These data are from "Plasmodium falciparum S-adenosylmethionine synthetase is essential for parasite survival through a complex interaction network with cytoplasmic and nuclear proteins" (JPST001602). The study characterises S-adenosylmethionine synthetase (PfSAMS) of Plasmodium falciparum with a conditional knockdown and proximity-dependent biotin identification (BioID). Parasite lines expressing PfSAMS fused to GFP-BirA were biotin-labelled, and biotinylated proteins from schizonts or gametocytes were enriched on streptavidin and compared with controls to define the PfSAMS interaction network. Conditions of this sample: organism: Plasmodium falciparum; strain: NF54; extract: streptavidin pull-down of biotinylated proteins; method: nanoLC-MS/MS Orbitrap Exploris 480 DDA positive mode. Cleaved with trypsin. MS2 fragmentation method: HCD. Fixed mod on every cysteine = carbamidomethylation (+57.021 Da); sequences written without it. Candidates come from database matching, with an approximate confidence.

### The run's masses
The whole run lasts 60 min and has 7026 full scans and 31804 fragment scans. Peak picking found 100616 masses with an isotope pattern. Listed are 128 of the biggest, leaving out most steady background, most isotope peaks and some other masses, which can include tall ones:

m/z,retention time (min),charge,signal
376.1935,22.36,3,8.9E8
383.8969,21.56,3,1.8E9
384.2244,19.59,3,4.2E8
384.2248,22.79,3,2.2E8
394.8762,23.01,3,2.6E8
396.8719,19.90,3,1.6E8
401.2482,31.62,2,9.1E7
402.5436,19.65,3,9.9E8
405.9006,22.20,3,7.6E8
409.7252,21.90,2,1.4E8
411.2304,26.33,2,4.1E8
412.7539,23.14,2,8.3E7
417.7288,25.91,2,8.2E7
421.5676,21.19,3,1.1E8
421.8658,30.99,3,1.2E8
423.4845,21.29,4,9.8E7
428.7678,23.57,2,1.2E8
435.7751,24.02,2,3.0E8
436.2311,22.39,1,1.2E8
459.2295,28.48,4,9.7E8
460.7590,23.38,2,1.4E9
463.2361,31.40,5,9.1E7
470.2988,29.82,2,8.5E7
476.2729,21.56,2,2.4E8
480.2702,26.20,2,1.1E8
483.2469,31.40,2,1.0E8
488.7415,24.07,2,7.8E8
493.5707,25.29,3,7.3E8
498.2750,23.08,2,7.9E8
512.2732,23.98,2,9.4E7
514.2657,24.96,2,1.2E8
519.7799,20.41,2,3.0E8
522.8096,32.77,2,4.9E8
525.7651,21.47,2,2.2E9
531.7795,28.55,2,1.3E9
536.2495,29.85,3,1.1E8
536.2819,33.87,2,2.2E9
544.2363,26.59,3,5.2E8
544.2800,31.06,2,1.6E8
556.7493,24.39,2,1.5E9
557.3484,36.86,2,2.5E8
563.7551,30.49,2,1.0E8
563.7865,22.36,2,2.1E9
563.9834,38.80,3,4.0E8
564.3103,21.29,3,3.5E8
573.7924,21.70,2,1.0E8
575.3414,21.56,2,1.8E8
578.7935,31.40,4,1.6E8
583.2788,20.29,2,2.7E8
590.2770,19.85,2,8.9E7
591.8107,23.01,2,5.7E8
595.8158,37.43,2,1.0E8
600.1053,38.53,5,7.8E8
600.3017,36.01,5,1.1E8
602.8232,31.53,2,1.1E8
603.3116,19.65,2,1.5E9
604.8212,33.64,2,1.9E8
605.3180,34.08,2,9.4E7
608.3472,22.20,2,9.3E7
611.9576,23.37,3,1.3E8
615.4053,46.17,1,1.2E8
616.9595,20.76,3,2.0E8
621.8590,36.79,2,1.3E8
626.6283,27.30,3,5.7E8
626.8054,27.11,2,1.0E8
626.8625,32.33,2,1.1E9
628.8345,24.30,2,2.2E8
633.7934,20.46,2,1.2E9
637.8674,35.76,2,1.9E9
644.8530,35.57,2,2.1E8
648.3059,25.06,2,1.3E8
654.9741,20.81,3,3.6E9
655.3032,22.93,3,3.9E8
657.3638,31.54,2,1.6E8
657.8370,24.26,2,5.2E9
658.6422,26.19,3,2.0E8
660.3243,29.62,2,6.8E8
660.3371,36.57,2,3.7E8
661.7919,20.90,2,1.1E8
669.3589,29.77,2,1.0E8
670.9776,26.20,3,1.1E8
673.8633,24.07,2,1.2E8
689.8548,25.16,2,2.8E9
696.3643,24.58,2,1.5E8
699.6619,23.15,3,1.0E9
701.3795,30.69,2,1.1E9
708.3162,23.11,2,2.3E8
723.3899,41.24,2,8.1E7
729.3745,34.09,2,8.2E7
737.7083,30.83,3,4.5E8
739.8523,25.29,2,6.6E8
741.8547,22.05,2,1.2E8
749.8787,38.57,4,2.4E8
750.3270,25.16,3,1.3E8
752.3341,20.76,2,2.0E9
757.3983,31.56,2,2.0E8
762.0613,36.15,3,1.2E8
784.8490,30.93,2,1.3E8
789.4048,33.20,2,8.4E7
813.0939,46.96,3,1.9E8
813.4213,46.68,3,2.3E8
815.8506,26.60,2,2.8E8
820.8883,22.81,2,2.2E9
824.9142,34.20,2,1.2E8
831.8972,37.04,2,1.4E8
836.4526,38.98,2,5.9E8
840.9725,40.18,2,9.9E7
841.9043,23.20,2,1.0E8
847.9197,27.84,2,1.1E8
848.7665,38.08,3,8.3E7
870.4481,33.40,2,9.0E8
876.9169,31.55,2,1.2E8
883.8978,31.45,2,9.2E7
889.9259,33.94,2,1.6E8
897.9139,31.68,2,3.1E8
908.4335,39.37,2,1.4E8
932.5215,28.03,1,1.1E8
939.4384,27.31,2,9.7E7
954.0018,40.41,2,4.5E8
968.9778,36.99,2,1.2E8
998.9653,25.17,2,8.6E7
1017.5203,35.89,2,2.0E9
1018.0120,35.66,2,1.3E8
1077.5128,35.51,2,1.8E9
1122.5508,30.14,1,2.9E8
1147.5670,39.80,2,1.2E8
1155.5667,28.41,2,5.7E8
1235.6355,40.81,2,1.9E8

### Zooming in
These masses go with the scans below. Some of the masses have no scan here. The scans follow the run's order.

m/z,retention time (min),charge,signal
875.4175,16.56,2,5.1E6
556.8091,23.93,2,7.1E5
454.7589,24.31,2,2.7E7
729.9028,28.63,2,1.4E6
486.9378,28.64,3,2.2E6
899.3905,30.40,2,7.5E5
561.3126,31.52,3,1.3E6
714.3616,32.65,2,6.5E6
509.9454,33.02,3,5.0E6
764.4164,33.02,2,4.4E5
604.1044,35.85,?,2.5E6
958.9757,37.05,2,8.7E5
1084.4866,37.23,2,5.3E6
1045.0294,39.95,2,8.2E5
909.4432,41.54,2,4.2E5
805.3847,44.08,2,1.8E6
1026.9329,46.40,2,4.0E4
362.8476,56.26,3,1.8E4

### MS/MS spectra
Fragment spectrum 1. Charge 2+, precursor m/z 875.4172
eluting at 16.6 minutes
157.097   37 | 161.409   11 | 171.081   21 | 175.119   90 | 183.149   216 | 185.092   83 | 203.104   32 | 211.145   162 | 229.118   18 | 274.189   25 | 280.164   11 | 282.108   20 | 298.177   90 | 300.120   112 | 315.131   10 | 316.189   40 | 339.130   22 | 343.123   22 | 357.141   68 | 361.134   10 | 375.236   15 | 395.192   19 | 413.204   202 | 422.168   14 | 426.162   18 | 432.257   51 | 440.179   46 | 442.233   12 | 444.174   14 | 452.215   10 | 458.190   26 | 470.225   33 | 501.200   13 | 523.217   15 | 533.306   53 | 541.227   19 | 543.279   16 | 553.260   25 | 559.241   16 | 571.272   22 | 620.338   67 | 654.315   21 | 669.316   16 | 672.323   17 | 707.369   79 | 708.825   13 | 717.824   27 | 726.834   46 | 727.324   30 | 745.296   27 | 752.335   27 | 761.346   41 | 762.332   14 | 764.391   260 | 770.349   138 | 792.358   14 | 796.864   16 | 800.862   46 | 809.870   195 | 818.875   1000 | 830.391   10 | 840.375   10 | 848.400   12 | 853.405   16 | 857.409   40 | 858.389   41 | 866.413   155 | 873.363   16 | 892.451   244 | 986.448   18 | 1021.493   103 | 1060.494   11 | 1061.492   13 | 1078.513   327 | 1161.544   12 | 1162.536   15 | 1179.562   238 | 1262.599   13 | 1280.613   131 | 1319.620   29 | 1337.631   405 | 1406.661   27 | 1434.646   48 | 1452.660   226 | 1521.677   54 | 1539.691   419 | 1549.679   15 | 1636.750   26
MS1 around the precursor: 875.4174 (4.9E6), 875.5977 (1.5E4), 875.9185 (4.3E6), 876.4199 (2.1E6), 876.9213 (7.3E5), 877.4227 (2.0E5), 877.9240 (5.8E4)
Peak annotations: y1 +R = 175.119; y2 +V = 274.189; y3 +T = 375.236; y4 +G = 432.257; y5 +T = 533.306; y6 +S = 620.338; y7 +S = 707.369; y8 +G = 764.391; y9 +Q = 892.451; y10 +E = 1021.493; y11 +G = 1078.513; y12 +T = 1179.562; y13 +T = 1280.613; y14 +G = 1337.631; y14++ = 669.316; y15 +N(+0.98) = 1452.660; y15++ = 726.834; y16 +S = 1539.691; y16++ = 770.349; y17 +P = 1636.750; y17++ = 818.875; b2 +LP = 211.145; b3 +S = 298.177; b4 +N(+0.98) = 413.204; b5 +G = 470.225; b6 +T = 571.272; b7 +T = 672.323; b9 +GE = 858.389; b10 +Q = 986.448; y11-NH3 = 1061.492; y12-H2O = 1161.544; y12-NH3 = 1162.536; y13-H2O = 1262.599; y14-H2O = 1319.620; y15-H2O = 1434.646; y15-H2O++ = 717.824; y16-H2O = 1521.677; y16-H2O++ = 761.346; y17-H2O++ = 809.870; b3-H2O = 280.164; b4-H2O = 395.192; b5-H2O = 452.215; b6-H2O = 553.260; b7-H2O = 654.315; b9-H2O = 840.375; a2 = 183.149; a5 = 442.233; a6 = 543.279; a9 = 830.391; p-H2O++ = 866.413; PS-CO internal = 157.097; PS internal = 185.092; TT internal = 203.104; PSN(+0.98)-H2O internal = 282.108; PSN(+0.98) internal = 300.120; GEQ internal = 315.131; PSN(+0.98)G internal = 357.141; SN(+0.98)GT internal = 361.134; PSN(+0.98)GT internal = 458.190; PSN(+0.98)GTT internal = 559.241
First choice: LPSN(+0.98)GTTGEQGSSTGTVR (firm, 99%)

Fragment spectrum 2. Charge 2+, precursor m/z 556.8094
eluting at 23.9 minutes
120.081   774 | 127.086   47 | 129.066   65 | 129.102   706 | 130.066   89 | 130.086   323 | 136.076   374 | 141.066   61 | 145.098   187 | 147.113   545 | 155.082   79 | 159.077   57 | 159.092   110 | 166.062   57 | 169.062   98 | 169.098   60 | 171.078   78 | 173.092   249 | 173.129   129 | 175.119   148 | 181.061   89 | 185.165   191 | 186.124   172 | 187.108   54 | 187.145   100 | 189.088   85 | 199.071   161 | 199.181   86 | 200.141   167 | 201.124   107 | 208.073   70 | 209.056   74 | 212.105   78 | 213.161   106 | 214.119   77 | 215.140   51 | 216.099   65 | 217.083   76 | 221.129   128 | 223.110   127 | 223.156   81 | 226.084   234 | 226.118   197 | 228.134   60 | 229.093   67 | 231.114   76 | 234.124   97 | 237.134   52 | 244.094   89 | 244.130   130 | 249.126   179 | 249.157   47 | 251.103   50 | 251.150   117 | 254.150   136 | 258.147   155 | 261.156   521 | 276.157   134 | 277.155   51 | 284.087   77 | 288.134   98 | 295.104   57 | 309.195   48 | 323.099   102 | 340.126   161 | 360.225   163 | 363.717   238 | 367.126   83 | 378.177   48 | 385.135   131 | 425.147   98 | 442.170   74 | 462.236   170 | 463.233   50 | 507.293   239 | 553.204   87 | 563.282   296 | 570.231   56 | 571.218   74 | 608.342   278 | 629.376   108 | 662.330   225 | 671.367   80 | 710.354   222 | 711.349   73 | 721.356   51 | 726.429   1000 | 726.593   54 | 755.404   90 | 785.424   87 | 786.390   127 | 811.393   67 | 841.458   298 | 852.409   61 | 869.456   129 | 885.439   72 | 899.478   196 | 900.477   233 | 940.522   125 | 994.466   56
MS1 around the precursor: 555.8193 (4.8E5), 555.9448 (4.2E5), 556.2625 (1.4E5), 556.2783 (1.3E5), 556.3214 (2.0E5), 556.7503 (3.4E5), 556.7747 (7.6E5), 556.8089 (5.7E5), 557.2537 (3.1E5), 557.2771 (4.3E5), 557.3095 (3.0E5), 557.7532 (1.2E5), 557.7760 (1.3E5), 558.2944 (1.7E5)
Peak annotations: y1 +R = 175.119; y5 = 629.376; y6 +P = 726.429; y6++ = 363.717; y7 +D = 841.458; y8 +V = 940.522; b2 +AT = 173.092; b2-H2O = 155.082; b3-H2O = 254.150; a2 = 145.098
First choice: ATVDPNINIR (firm, 99%)

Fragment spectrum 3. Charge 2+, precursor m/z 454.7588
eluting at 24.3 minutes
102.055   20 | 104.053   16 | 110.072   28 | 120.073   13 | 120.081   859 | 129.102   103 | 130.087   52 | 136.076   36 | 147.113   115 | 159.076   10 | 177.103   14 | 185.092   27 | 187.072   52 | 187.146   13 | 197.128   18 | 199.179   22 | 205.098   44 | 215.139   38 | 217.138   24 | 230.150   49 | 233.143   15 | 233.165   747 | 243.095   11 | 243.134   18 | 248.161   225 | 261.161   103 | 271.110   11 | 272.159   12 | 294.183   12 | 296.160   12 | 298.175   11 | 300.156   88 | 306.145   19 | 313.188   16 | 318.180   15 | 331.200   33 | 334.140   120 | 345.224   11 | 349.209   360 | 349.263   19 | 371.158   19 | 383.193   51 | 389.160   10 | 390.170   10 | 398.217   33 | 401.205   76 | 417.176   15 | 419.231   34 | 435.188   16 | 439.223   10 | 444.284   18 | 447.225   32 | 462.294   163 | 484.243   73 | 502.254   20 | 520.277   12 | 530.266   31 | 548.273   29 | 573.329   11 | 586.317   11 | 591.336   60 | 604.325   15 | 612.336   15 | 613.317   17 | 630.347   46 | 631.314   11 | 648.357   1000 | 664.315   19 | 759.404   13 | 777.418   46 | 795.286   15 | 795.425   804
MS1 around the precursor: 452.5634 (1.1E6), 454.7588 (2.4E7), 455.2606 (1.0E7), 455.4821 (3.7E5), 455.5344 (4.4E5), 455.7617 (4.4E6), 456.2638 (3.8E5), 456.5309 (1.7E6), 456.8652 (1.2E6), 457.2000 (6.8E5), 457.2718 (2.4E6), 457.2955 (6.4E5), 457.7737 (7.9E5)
Peak annotations: y1 +K = 147.113; y2 +T = 248.161; y3 +T = 349.209; y4 +I = 462.294; y5 +E = 591.336; y6 +G = 648.357; y7 +F = 795.425; y7++ = 398.217; b2 +IF = 261.161; b3 +G = 318.180; b4 +E = 447.225; y1-H2O = 129.102; y1-NH3 = 130.087; y2-H2O = 230.150; y3-H2O = 331.200; y4-H2O = 444.284; y5-H2O = 573.329; y6-H2O = 630.347; y7-H2O = 777.418; a2 = 233.165; a4 = 419.231; GE-CO internal = 159.076; FG-CO internal = 177.103; GE internal = 187.072; IT-CO internal = 187.146; IT-H2O internal = 197.128; FG internal = 205.098; IT internal = 215.139; EI internal = 243.134; GEI internal = 300.156; FGE internal = 334.140; GEIT internal = 401.205; immonium E = 102.055; immonium F = 120.081
First choice: IFGEITTK (firm, 99%)

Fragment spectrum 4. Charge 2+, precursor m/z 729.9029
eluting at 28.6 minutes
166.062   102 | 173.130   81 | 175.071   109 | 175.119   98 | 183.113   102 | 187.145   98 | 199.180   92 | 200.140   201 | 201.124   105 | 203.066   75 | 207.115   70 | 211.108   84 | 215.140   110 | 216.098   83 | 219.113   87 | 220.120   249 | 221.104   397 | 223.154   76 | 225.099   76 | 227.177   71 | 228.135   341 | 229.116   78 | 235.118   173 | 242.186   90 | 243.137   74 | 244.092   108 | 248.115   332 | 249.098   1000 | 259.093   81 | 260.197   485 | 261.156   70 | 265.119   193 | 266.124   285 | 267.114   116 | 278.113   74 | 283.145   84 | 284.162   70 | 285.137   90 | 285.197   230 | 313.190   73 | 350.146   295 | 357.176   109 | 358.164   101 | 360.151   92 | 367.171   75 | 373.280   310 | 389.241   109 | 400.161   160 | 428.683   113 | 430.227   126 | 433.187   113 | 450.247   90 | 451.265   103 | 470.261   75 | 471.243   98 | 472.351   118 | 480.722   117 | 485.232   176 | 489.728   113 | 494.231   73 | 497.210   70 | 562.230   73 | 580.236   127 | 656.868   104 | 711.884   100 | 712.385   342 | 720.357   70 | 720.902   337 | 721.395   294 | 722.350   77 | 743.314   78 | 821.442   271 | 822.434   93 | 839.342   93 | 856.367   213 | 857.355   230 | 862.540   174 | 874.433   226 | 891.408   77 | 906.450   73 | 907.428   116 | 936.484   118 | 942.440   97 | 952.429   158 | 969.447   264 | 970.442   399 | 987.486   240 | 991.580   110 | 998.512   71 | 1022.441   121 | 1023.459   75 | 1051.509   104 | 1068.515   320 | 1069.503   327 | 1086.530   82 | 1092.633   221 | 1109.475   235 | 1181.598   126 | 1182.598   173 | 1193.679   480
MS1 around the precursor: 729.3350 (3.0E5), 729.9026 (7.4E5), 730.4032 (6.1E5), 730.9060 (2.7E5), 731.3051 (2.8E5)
Peak annotations: y2 +IK = 260.197; y3 +L = 373.280; y4 +V = 472.351; y7 +YNL = 862.540; y8 +E = 991.580; y9 +T = 1092.633; y10 +T = 1193.679; b2 +QH = 266.124; b3 +T = 367.171; b8++ = 494.231; b9 +V = 1086.530; y2-H2O = 242.186; y11-H2O++ = 656.868; b2-H2O = 248.115; b2-NH3 = 249.098; b3-NH3 = 350.146; b5-NH3 = 580.236; b7-H2O = 856.367; b7-NH3 = 857.355; b7-H2O++ = 428.683; b8-H2O = 969.447; b8-NH3 = 970.442; b8-H2O++ = 485.232; b9-H2O = 1068.515; b9-NH3 = 1069.503; b10-H2O = 1181.598; b10-NH3 = 1182.598; p-H2O++ = 720.902; p-NH3++ = 721.395; LI-CO internal = 199.180; NL-CO internal = 200.140; LI internal = 227.177; NL internal = 228.135; YN internal = 278.113
First choice: QHTTEYNLVLIK (firm, 99%)

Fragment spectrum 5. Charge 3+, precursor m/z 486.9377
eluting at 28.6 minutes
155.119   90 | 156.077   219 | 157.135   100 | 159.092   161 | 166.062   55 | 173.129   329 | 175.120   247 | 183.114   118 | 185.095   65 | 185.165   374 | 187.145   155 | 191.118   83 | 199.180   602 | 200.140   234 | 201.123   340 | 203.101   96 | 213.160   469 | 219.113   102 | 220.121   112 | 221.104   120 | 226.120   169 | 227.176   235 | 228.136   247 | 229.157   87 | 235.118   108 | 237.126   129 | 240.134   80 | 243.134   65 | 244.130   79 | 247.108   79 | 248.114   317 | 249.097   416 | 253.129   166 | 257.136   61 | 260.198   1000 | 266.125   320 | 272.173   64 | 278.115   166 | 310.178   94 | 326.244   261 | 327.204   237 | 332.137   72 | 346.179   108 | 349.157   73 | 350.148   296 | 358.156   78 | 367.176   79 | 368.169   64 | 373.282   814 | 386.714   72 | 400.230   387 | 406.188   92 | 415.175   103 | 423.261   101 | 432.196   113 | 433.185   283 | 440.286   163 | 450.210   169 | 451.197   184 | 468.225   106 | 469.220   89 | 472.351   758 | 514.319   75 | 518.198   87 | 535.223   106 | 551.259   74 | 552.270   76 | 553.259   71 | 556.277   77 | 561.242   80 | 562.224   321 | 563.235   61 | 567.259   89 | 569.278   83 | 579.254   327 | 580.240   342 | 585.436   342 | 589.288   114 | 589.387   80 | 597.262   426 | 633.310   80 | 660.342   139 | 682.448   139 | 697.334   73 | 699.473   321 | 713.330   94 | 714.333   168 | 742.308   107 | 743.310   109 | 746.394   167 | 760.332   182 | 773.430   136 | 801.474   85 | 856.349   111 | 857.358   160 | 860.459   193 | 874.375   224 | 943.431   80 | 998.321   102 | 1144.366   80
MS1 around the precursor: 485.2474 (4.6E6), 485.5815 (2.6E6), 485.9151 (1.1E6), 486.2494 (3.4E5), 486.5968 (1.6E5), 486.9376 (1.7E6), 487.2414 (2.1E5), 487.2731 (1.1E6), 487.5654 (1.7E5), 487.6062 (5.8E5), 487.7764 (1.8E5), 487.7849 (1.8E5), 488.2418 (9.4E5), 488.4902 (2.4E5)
Same neutral mass as scan 4, in a different charge state and at about the same time. Shared peaks include that scan's b2, b3, y2, y3 and y4.
Peak annotations: y2 +IK = 260.198; y3 +L = 373.282; y3++ = 187.145; y4 +V = 472.351; y5 +L = 585.436; y6 +N = 699.473; b2 +QH = 266.125; b3 +T = 367.176; b4 +T = 468.225; b5 +E = 597.262; b6 +Y = 760.332; b7 +N = 874.375; y6-NH3 = 682.448; y7-NH3++ = 423.261; b2-H2O = 248.114; b2-NH3 = 249.097; b3-H2O = 349.157; b3-NH3 = 350.148; b4-H2O = 450.210; b4-NH3 = 451.197; b5-H2O = 579.254; b5-NH3 = 580.240; b6-H2O = 742.308; b6-NH3 = 743.310; b7-H2O = 856.349; b7-NH3 = 857.358; LV-CO internal = 185.165; LI-CO internal = 199.180; NL-CO internal = 200.140; LV internal = 213.160; LI internal = 227.176; NL internal = 228.136; YN internal = 278.115; LVL internal = 326.244; NLV internal = 327.204; NLVL internal = 440.286
First choice: QHTTEYNLVLIK (firm, 99%)

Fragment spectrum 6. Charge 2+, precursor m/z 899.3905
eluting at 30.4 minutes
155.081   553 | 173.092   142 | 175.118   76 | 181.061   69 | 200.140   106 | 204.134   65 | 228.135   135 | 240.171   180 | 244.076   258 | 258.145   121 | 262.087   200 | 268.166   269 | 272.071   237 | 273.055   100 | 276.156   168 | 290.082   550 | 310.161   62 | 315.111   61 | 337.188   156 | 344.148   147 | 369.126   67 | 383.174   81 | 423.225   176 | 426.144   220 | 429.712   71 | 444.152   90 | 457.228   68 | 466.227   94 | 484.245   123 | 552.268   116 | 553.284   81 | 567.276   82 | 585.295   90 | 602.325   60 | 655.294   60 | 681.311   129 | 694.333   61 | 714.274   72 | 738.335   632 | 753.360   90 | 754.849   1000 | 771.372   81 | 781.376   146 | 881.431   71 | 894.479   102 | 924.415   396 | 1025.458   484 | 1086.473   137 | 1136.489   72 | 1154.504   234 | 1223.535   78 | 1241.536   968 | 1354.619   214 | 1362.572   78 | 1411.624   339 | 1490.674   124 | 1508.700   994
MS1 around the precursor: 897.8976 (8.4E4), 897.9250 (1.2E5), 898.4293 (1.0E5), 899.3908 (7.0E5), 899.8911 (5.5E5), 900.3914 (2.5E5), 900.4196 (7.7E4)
Peak annotations: y2 +EK = 276.156; y3 +F = 423.225; y4 +E = 552.268; y5 +E = 681.311; y6 +G = 738.335; y7 +W = 924.415; y8 +T = 1025.458; y9 +E = 1154.504; y10 +S = 1241.536; y11 +L = 1354.619; y12 +G = 1411.624; y13 +P = 1508.700; y13++ = 754.849; b2 +EC = 290.082; b4 +PG = 444.152; y2-H2O = 258.145; y9-H2O = 1136.489; y10-H2O = 1223.535; y13-H2O = 1490.674; b2-H2O = 272.071; b3-H2O = 369.126; b4-H2O = 426.144; a2 = 262.087; PG internal = 155.081; PGL internal = 268.166; CPG internal = 315.111; PGLSE internal = 484.245
First choice: ECPGLSETWGEEFEK (firm, 99%)

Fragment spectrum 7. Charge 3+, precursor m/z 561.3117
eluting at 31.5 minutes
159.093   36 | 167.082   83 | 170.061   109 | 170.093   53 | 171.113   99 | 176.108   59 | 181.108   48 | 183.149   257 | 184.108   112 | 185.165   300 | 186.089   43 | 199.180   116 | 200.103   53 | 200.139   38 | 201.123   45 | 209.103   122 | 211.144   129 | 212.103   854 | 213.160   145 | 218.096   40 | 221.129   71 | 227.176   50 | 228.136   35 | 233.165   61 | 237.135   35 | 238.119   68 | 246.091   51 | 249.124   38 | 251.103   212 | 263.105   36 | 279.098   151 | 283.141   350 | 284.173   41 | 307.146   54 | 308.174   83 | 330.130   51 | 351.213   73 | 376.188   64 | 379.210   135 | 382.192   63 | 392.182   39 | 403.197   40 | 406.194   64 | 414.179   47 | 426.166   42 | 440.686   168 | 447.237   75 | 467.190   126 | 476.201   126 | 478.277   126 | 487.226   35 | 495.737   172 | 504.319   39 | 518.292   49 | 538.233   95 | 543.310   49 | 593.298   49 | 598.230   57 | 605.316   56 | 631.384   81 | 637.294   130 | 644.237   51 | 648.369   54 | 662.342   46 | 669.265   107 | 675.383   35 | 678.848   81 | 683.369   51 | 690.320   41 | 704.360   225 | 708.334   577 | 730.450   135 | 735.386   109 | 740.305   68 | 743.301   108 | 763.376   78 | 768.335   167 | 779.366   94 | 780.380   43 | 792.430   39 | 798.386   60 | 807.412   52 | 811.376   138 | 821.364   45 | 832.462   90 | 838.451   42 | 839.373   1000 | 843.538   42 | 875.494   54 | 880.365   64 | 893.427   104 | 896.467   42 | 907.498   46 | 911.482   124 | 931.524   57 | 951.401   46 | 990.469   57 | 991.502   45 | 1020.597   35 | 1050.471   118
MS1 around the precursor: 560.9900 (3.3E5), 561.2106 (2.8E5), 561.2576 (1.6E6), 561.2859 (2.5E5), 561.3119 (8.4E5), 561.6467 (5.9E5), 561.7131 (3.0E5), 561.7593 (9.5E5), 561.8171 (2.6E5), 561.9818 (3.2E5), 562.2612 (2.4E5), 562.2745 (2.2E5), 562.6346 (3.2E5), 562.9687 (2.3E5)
Peak annotations: y7 = 704.360; y8 +K = 832.462; y9 +V = 931.524; y11++ +DY = 605.316; y12++ +F = 678.848; y13++ +L = 735.386; b2 +VL = 213.160; a2 = 185.165
First choice: VLLFDYVKPSSQGTK (good, 90%)

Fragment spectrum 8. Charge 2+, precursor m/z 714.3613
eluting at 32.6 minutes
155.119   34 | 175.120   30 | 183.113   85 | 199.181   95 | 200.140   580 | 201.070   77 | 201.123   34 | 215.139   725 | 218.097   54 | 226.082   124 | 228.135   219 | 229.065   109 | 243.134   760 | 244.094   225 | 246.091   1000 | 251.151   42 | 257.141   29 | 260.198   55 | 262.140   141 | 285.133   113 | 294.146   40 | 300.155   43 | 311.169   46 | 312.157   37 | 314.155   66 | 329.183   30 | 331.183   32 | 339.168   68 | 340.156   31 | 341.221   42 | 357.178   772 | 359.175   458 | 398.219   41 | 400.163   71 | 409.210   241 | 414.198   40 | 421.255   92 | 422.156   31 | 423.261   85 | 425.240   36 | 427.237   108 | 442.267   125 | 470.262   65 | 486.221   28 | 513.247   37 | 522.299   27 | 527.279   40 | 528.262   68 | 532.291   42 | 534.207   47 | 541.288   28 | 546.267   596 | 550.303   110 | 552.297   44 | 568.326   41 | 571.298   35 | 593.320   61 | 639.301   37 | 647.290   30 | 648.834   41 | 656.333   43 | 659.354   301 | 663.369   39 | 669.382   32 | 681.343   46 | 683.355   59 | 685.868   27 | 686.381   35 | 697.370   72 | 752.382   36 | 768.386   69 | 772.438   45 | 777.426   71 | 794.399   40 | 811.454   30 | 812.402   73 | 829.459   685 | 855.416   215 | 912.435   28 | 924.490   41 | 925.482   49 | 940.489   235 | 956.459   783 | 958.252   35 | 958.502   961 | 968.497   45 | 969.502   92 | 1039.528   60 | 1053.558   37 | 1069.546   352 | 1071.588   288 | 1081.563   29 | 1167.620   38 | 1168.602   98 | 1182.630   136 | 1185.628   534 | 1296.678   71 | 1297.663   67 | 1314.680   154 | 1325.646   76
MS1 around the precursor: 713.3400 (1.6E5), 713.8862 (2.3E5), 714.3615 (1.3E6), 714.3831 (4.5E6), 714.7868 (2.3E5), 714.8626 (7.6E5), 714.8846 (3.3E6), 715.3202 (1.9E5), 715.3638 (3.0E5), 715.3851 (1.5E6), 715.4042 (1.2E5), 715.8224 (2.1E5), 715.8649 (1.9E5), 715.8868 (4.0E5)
Peak annotations: y2 +LK = 260.198; y3 +Y = 423.261; y4 +E = 552.297; y5 +E = 681.343; y6 +S = 768.386; y7 +S = 855.416; y8 +T = 956.459; y9 +I = 1069.546; y10 +L = 1182.630; y11 +N = 1296.678; y11++ = 648.834; b2 +MN = 246.091; b3 +L = 359.175; b2-NH3 = 229.065; a2 = 218.097; a3 = 331.183; NLI internal = 341.221; EEY internal = 422.156; NLIT internal = 442.267
First choice: MNLITSSEEYLK (firm, 99%)
Probable co-eluting peptide: IENIEGIIHFDK, charge 2, m/z 714.38; its peaks: b2 = 243.134; y2 = 262.140; b3 = 357.178; y3 = 409.210; b4 = 470.262; y4 = 546.267; y5 = 659.354; y6 = 772.438; y7 = 829.459; y8 = 958.502; y9 = 1071.588; y10 = 1185.628; y11 = 1314.680

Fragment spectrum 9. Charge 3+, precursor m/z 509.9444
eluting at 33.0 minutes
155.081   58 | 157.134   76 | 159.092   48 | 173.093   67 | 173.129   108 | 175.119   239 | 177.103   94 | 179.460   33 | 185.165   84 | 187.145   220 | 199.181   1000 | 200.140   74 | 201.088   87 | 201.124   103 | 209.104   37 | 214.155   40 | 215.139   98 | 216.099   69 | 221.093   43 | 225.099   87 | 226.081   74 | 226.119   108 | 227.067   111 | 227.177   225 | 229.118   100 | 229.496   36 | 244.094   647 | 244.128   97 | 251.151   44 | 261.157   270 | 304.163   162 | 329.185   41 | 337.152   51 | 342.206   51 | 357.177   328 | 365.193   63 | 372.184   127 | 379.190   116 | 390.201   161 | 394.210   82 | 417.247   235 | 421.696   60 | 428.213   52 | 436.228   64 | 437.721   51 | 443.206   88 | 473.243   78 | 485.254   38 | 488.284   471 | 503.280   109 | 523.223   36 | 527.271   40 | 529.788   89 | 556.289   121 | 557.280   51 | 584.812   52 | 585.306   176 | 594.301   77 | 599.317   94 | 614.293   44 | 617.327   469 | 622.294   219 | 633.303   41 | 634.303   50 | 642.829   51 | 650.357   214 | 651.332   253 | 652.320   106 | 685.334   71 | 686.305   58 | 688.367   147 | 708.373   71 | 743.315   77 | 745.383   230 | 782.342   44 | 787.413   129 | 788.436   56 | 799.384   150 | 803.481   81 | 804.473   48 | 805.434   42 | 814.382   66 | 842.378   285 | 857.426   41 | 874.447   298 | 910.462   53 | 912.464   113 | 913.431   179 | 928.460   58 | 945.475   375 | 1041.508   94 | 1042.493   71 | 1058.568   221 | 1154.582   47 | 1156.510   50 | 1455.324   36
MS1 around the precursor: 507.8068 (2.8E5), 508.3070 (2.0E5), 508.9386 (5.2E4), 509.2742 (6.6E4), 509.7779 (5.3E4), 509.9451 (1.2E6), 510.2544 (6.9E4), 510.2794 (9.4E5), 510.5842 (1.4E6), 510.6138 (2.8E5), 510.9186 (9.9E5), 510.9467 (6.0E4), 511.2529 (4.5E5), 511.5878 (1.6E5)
Peak annotations: y2 +NK = 261.157; y3 +E = 390.201; y4 +I = 503.280; y5 +F = 650.357; y6 +H = 787.413; y6++ = 394.210; y7 +S = 874.447; y8 +A = 945.475; y8++ = 473.243; y9 +L = 1058.568; y9++ = 529.788; y11++ +DQ = 651.332; b2 +LL = 227.177; b3 +D = 342.206; y2-NH3 = 244.128; y7-NH3 = 857.426; y8-NH3 = 928.460; y10-H2O++ = 584.812; y10-NH3++ = 585.306; a2 = 199.181; LDQ internal = 357.177; DQLA internal = 428.213; ASHF internal = 443.206; SHFI internal = 485.254
First choice: LLDQLASHFIENK (firm, 99%)

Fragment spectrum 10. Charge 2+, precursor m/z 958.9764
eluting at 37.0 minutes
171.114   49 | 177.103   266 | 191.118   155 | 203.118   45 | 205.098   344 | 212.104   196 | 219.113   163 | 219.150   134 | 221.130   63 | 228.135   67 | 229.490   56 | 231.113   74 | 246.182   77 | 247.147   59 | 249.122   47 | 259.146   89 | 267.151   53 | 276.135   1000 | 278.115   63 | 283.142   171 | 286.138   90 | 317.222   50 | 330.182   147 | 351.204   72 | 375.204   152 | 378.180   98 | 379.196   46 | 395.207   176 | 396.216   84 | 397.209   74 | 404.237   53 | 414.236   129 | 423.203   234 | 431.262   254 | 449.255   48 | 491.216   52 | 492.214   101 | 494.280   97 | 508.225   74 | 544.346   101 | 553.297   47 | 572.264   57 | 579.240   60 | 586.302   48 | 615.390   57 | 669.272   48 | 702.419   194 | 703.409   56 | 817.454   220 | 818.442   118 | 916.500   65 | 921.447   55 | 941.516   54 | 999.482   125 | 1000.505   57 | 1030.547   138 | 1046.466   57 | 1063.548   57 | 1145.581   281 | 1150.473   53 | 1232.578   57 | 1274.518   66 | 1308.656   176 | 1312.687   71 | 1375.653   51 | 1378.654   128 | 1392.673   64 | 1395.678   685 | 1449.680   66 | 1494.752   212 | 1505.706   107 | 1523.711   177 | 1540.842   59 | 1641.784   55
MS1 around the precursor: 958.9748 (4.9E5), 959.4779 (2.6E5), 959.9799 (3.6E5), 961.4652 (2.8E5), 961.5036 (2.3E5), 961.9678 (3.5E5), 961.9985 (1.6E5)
Peak annotations: y2 +VK = 246.182; y3 +A = 317.222; y4 +N = 431.262; y5 +I = 544.346; y6 +A = 615.390; y7 +S = 702.419; y8 +D = 817.454; y9 +V = 916.500; y10 +N = 1030.547; y11 +D = 1145.581; y12 +Y = 1308.656; y13 +S = 1395.678; y14 +V = 1494.752; y15 +F = 1641.784; b2 +GF = 205.098; b3 +A = 276.135; b4 +F = 423.203; y4-NH3 = 414.236; y13-NH3 = 1378.654; y17-H2O++ = 921.447; a2 = 177.103; a4 = 395.207; AV internal = 171.114; FA-CO internal = 191.118; FA internal = 219.113; FV-CO internal = 219.150; IN internal = 228.135; FV internal = 247.147
First choice: GFAFVSYDNVDSAINAVK (firm, 99%)

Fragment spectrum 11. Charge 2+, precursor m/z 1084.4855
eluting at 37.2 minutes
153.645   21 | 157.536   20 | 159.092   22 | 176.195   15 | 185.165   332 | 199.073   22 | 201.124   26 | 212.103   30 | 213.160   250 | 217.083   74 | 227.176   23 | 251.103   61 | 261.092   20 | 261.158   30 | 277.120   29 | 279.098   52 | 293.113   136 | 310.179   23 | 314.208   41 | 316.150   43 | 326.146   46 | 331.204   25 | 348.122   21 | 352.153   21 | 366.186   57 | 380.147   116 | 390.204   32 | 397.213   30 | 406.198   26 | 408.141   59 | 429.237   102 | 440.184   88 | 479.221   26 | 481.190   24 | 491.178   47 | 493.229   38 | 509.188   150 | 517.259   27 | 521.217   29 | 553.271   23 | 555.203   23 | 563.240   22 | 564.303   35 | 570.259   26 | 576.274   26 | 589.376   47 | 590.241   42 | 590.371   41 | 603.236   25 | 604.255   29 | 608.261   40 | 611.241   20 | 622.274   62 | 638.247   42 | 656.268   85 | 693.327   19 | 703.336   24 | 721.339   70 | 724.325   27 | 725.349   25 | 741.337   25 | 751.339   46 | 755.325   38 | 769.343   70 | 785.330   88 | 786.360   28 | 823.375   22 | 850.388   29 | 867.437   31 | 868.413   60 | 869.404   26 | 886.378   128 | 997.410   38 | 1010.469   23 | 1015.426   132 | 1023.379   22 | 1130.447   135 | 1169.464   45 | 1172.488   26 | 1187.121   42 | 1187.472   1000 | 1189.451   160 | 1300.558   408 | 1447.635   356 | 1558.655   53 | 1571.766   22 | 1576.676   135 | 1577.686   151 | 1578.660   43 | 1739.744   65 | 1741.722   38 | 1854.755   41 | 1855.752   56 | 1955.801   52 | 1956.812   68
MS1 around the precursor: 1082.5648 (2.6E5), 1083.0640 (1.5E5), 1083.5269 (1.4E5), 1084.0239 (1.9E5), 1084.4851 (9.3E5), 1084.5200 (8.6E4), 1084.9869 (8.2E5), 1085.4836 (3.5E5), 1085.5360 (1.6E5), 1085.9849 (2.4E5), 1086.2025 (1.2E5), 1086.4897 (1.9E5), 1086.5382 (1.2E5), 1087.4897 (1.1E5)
Peak annotations: none
First choice: no peptide assigned

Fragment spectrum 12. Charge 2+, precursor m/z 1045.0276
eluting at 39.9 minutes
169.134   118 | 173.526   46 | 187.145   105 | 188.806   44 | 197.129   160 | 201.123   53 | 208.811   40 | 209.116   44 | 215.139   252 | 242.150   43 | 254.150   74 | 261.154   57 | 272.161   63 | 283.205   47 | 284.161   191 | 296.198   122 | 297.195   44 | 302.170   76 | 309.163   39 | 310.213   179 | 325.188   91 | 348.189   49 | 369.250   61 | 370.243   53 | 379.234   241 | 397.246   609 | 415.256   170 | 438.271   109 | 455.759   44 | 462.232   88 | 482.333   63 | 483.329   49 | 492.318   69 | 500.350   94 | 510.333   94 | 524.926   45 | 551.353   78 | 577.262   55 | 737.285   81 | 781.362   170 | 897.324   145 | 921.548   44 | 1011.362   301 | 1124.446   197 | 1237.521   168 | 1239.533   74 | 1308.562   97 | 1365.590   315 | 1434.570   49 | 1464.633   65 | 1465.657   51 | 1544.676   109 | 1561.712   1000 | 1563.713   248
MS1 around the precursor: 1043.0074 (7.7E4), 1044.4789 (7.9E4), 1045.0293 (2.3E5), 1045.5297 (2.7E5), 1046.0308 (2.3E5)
Peak annotations: y3 +GGK = 261.154; y4 +S = 348.189; y5 +N = 462.232; y6 +D = 577.262; y7 +C = 737.285; y8 +C = 897.324; y9 +N = 1011.362; y10 +I = 1124.446; y11 +L = 1237.521; y12 +A = 1308.562; y13 +G = 1365.590; y15 +PV = 1561.712; y15++ = 781.362; b2 +IT = 215.139; b4 +LS = 415.256; y15-NH3 = 1544.676; b2-H2O = 197.129; b3-H2O = 310.213; b4-H2O = 397.246; b5-H2O = 510.333; a2 = 187.145; LS internal = 201.123; GAL internal = 242.150; PVG internal = 254.150; TLS-H2O internal = 284.161; TLS internal = 302.170; PVGA internal = 325.188; PVGAL internal = 438.271; PVGALI internal = 551.353
First choice: ITLSLPVGALINCCDNSGGK (firm, 99%)

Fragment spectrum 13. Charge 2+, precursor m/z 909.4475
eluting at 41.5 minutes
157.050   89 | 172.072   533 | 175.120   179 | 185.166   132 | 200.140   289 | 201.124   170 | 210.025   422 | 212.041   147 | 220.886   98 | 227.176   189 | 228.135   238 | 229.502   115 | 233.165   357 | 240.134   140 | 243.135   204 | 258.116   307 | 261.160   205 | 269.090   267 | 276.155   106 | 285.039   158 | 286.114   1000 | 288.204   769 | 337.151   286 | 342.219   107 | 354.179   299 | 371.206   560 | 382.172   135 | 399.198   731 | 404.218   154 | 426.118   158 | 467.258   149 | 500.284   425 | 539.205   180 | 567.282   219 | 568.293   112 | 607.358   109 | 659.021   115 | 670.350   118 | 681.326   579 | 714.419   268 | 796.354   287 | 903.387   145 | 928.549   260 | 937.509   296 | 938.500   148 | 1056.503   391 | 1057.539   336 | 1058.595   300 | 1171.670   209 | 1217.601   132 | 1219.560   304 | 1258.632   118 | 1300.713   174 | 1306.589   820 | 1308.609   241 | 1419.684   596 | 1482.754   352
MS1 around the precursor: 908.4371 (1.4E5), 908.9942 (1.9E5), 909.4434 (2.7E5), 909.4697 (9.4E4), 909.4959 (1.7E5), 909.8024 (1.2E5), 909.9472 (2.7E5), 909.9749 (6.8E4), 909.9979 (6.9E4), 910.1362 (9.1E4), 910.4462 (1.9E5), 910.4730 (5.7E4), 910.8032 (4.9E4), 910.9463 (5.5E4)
Peak annotations: y2 +EK = 276.155; y3 +Q = 404.218; y4 +Y = 567.282; y5 +N = 681.326; y6 +D = 796.354; y8 +FL = 1056.503; y9 +Y = 1219.560; y10 +S = 1306.589; y11 +I = 1419.684; b2 +GN = 172.072; b3 +N = 286.114; b4 +I = 399.198; b3-NH3 = 269.090; b4-NH3 = 382.172; a3 = 258.116; a4 = 371.206; NI-CO internal = 200.140; IS internal = 201.124; II internal = 227.176; NI internal = 228.135; FL-CO internal = 233.165; FL internal = 261.160
First choice: GNNIISYFLDNYQEK (good, 90%)

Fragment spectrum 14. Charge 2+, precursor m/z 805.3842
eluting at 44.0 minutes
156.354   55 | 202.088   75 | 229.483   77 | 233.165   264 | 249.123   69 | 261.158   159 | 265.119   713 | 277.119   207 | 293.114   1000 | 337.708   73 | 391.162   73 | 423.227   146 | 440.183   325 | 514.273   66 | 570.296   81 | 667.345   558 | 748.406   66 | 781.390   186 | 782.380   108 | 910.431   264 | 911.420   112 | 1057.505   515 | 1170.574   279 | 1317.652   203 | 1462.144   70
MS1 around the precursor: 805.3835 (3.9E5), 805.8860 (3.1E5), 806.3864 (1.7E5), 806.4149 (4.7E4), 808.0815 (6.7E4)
Peak annotations: y3 +FEK = 423.227; y4 +F = 570.296; y5 +P = 667.345; y6 +N = 781.390; y7 +E = 910.431; y8 +F = 1057.505; y9 +L = 1170.574; y10 +F = 1317.652; b2 +YE = 293.114; b3 +F = 440.183; a2 = 265.119; FL-CO internal = 233.165; EF-CO internal = 249.123; FL internal = 261.158; EF internal = 277.119; FEN internal = 391.162
First choice: YEFLFENPFFEK (firm, 99%)

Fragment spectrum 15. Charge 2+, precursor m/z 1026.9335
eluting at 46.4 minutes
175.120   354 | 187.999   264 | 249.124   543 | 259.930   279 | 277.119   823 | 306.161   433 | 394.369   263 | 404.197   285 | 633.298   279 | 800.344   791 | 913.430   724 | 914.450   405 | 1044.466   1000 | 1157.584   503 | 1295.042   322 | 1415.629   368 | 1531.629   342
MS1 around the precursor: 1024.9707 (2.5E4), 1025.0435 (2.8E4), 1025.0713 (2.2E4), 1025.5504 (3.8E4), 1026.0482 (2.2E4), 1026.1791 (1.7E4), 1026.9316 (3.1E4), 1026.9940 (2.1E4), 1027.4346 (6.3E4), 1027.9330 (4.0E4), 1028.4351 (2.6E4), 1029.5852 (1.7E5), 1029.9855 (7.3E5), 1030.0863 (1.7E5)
Peak annotations: y1 +R = 175.120; y2 +M = 306.161; y6 = 800.344; y7 +L = 913.430; y8 +M = 1044.466; y11 +EEI = 1415.629; b2 +FE = 277.119; b12 = 1531.629; a2 = 249.124
First choice: FEMDDEEIMLMFSEMR (good, 90%)

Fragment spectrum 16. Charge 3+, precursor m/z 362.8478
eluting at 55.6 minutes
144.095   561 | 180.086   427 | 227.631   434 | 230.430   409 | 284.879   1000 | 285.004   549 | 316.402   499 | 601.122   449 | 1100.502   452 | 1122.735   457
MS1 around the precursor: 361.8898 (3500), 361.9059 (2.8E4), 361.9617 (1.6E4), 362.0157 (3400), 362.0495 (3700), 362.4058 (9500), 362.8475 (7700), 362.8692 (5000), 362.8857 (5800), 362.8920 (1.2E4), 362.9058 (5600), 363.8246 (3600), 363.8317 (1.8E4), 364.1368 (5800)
Peak annotations: none
First choice: unassigned

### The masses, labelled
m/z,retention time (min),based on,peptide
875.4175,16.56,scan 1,LPSN(+0.98)GTTGEQGSSTGTVR
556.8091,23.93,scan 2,ATVDPNINIR
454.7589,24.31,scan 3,IFGEITTK
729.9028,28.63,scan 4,QHTTEYNLVLIK
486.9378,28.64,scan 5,QHTTEYNLVLIK
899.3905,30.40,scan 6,ECPGLSETWGEEFEK
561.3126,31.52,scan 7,VLLFDYVKPSSQGTK
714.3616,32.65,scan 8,MNLITSSEEYLK
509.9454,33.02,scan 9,LLDQLASHFIENK
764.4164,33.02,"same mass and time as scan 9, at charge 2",LLDQLASHFIENK
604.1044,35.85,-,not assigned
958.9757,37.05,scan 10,GFAFVSYDNVDSAINAVK
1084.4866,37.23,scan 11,not assigned
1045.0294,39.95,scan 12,ITLSLPVGALINCCDNSGGK
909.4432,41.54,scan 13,GNNIISYFLDNYQEK
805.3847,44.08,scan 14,YEFLFENPFFEK
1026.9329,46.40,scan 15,FEMDDEEIMLMFSEMR
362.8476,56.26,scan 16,not assigned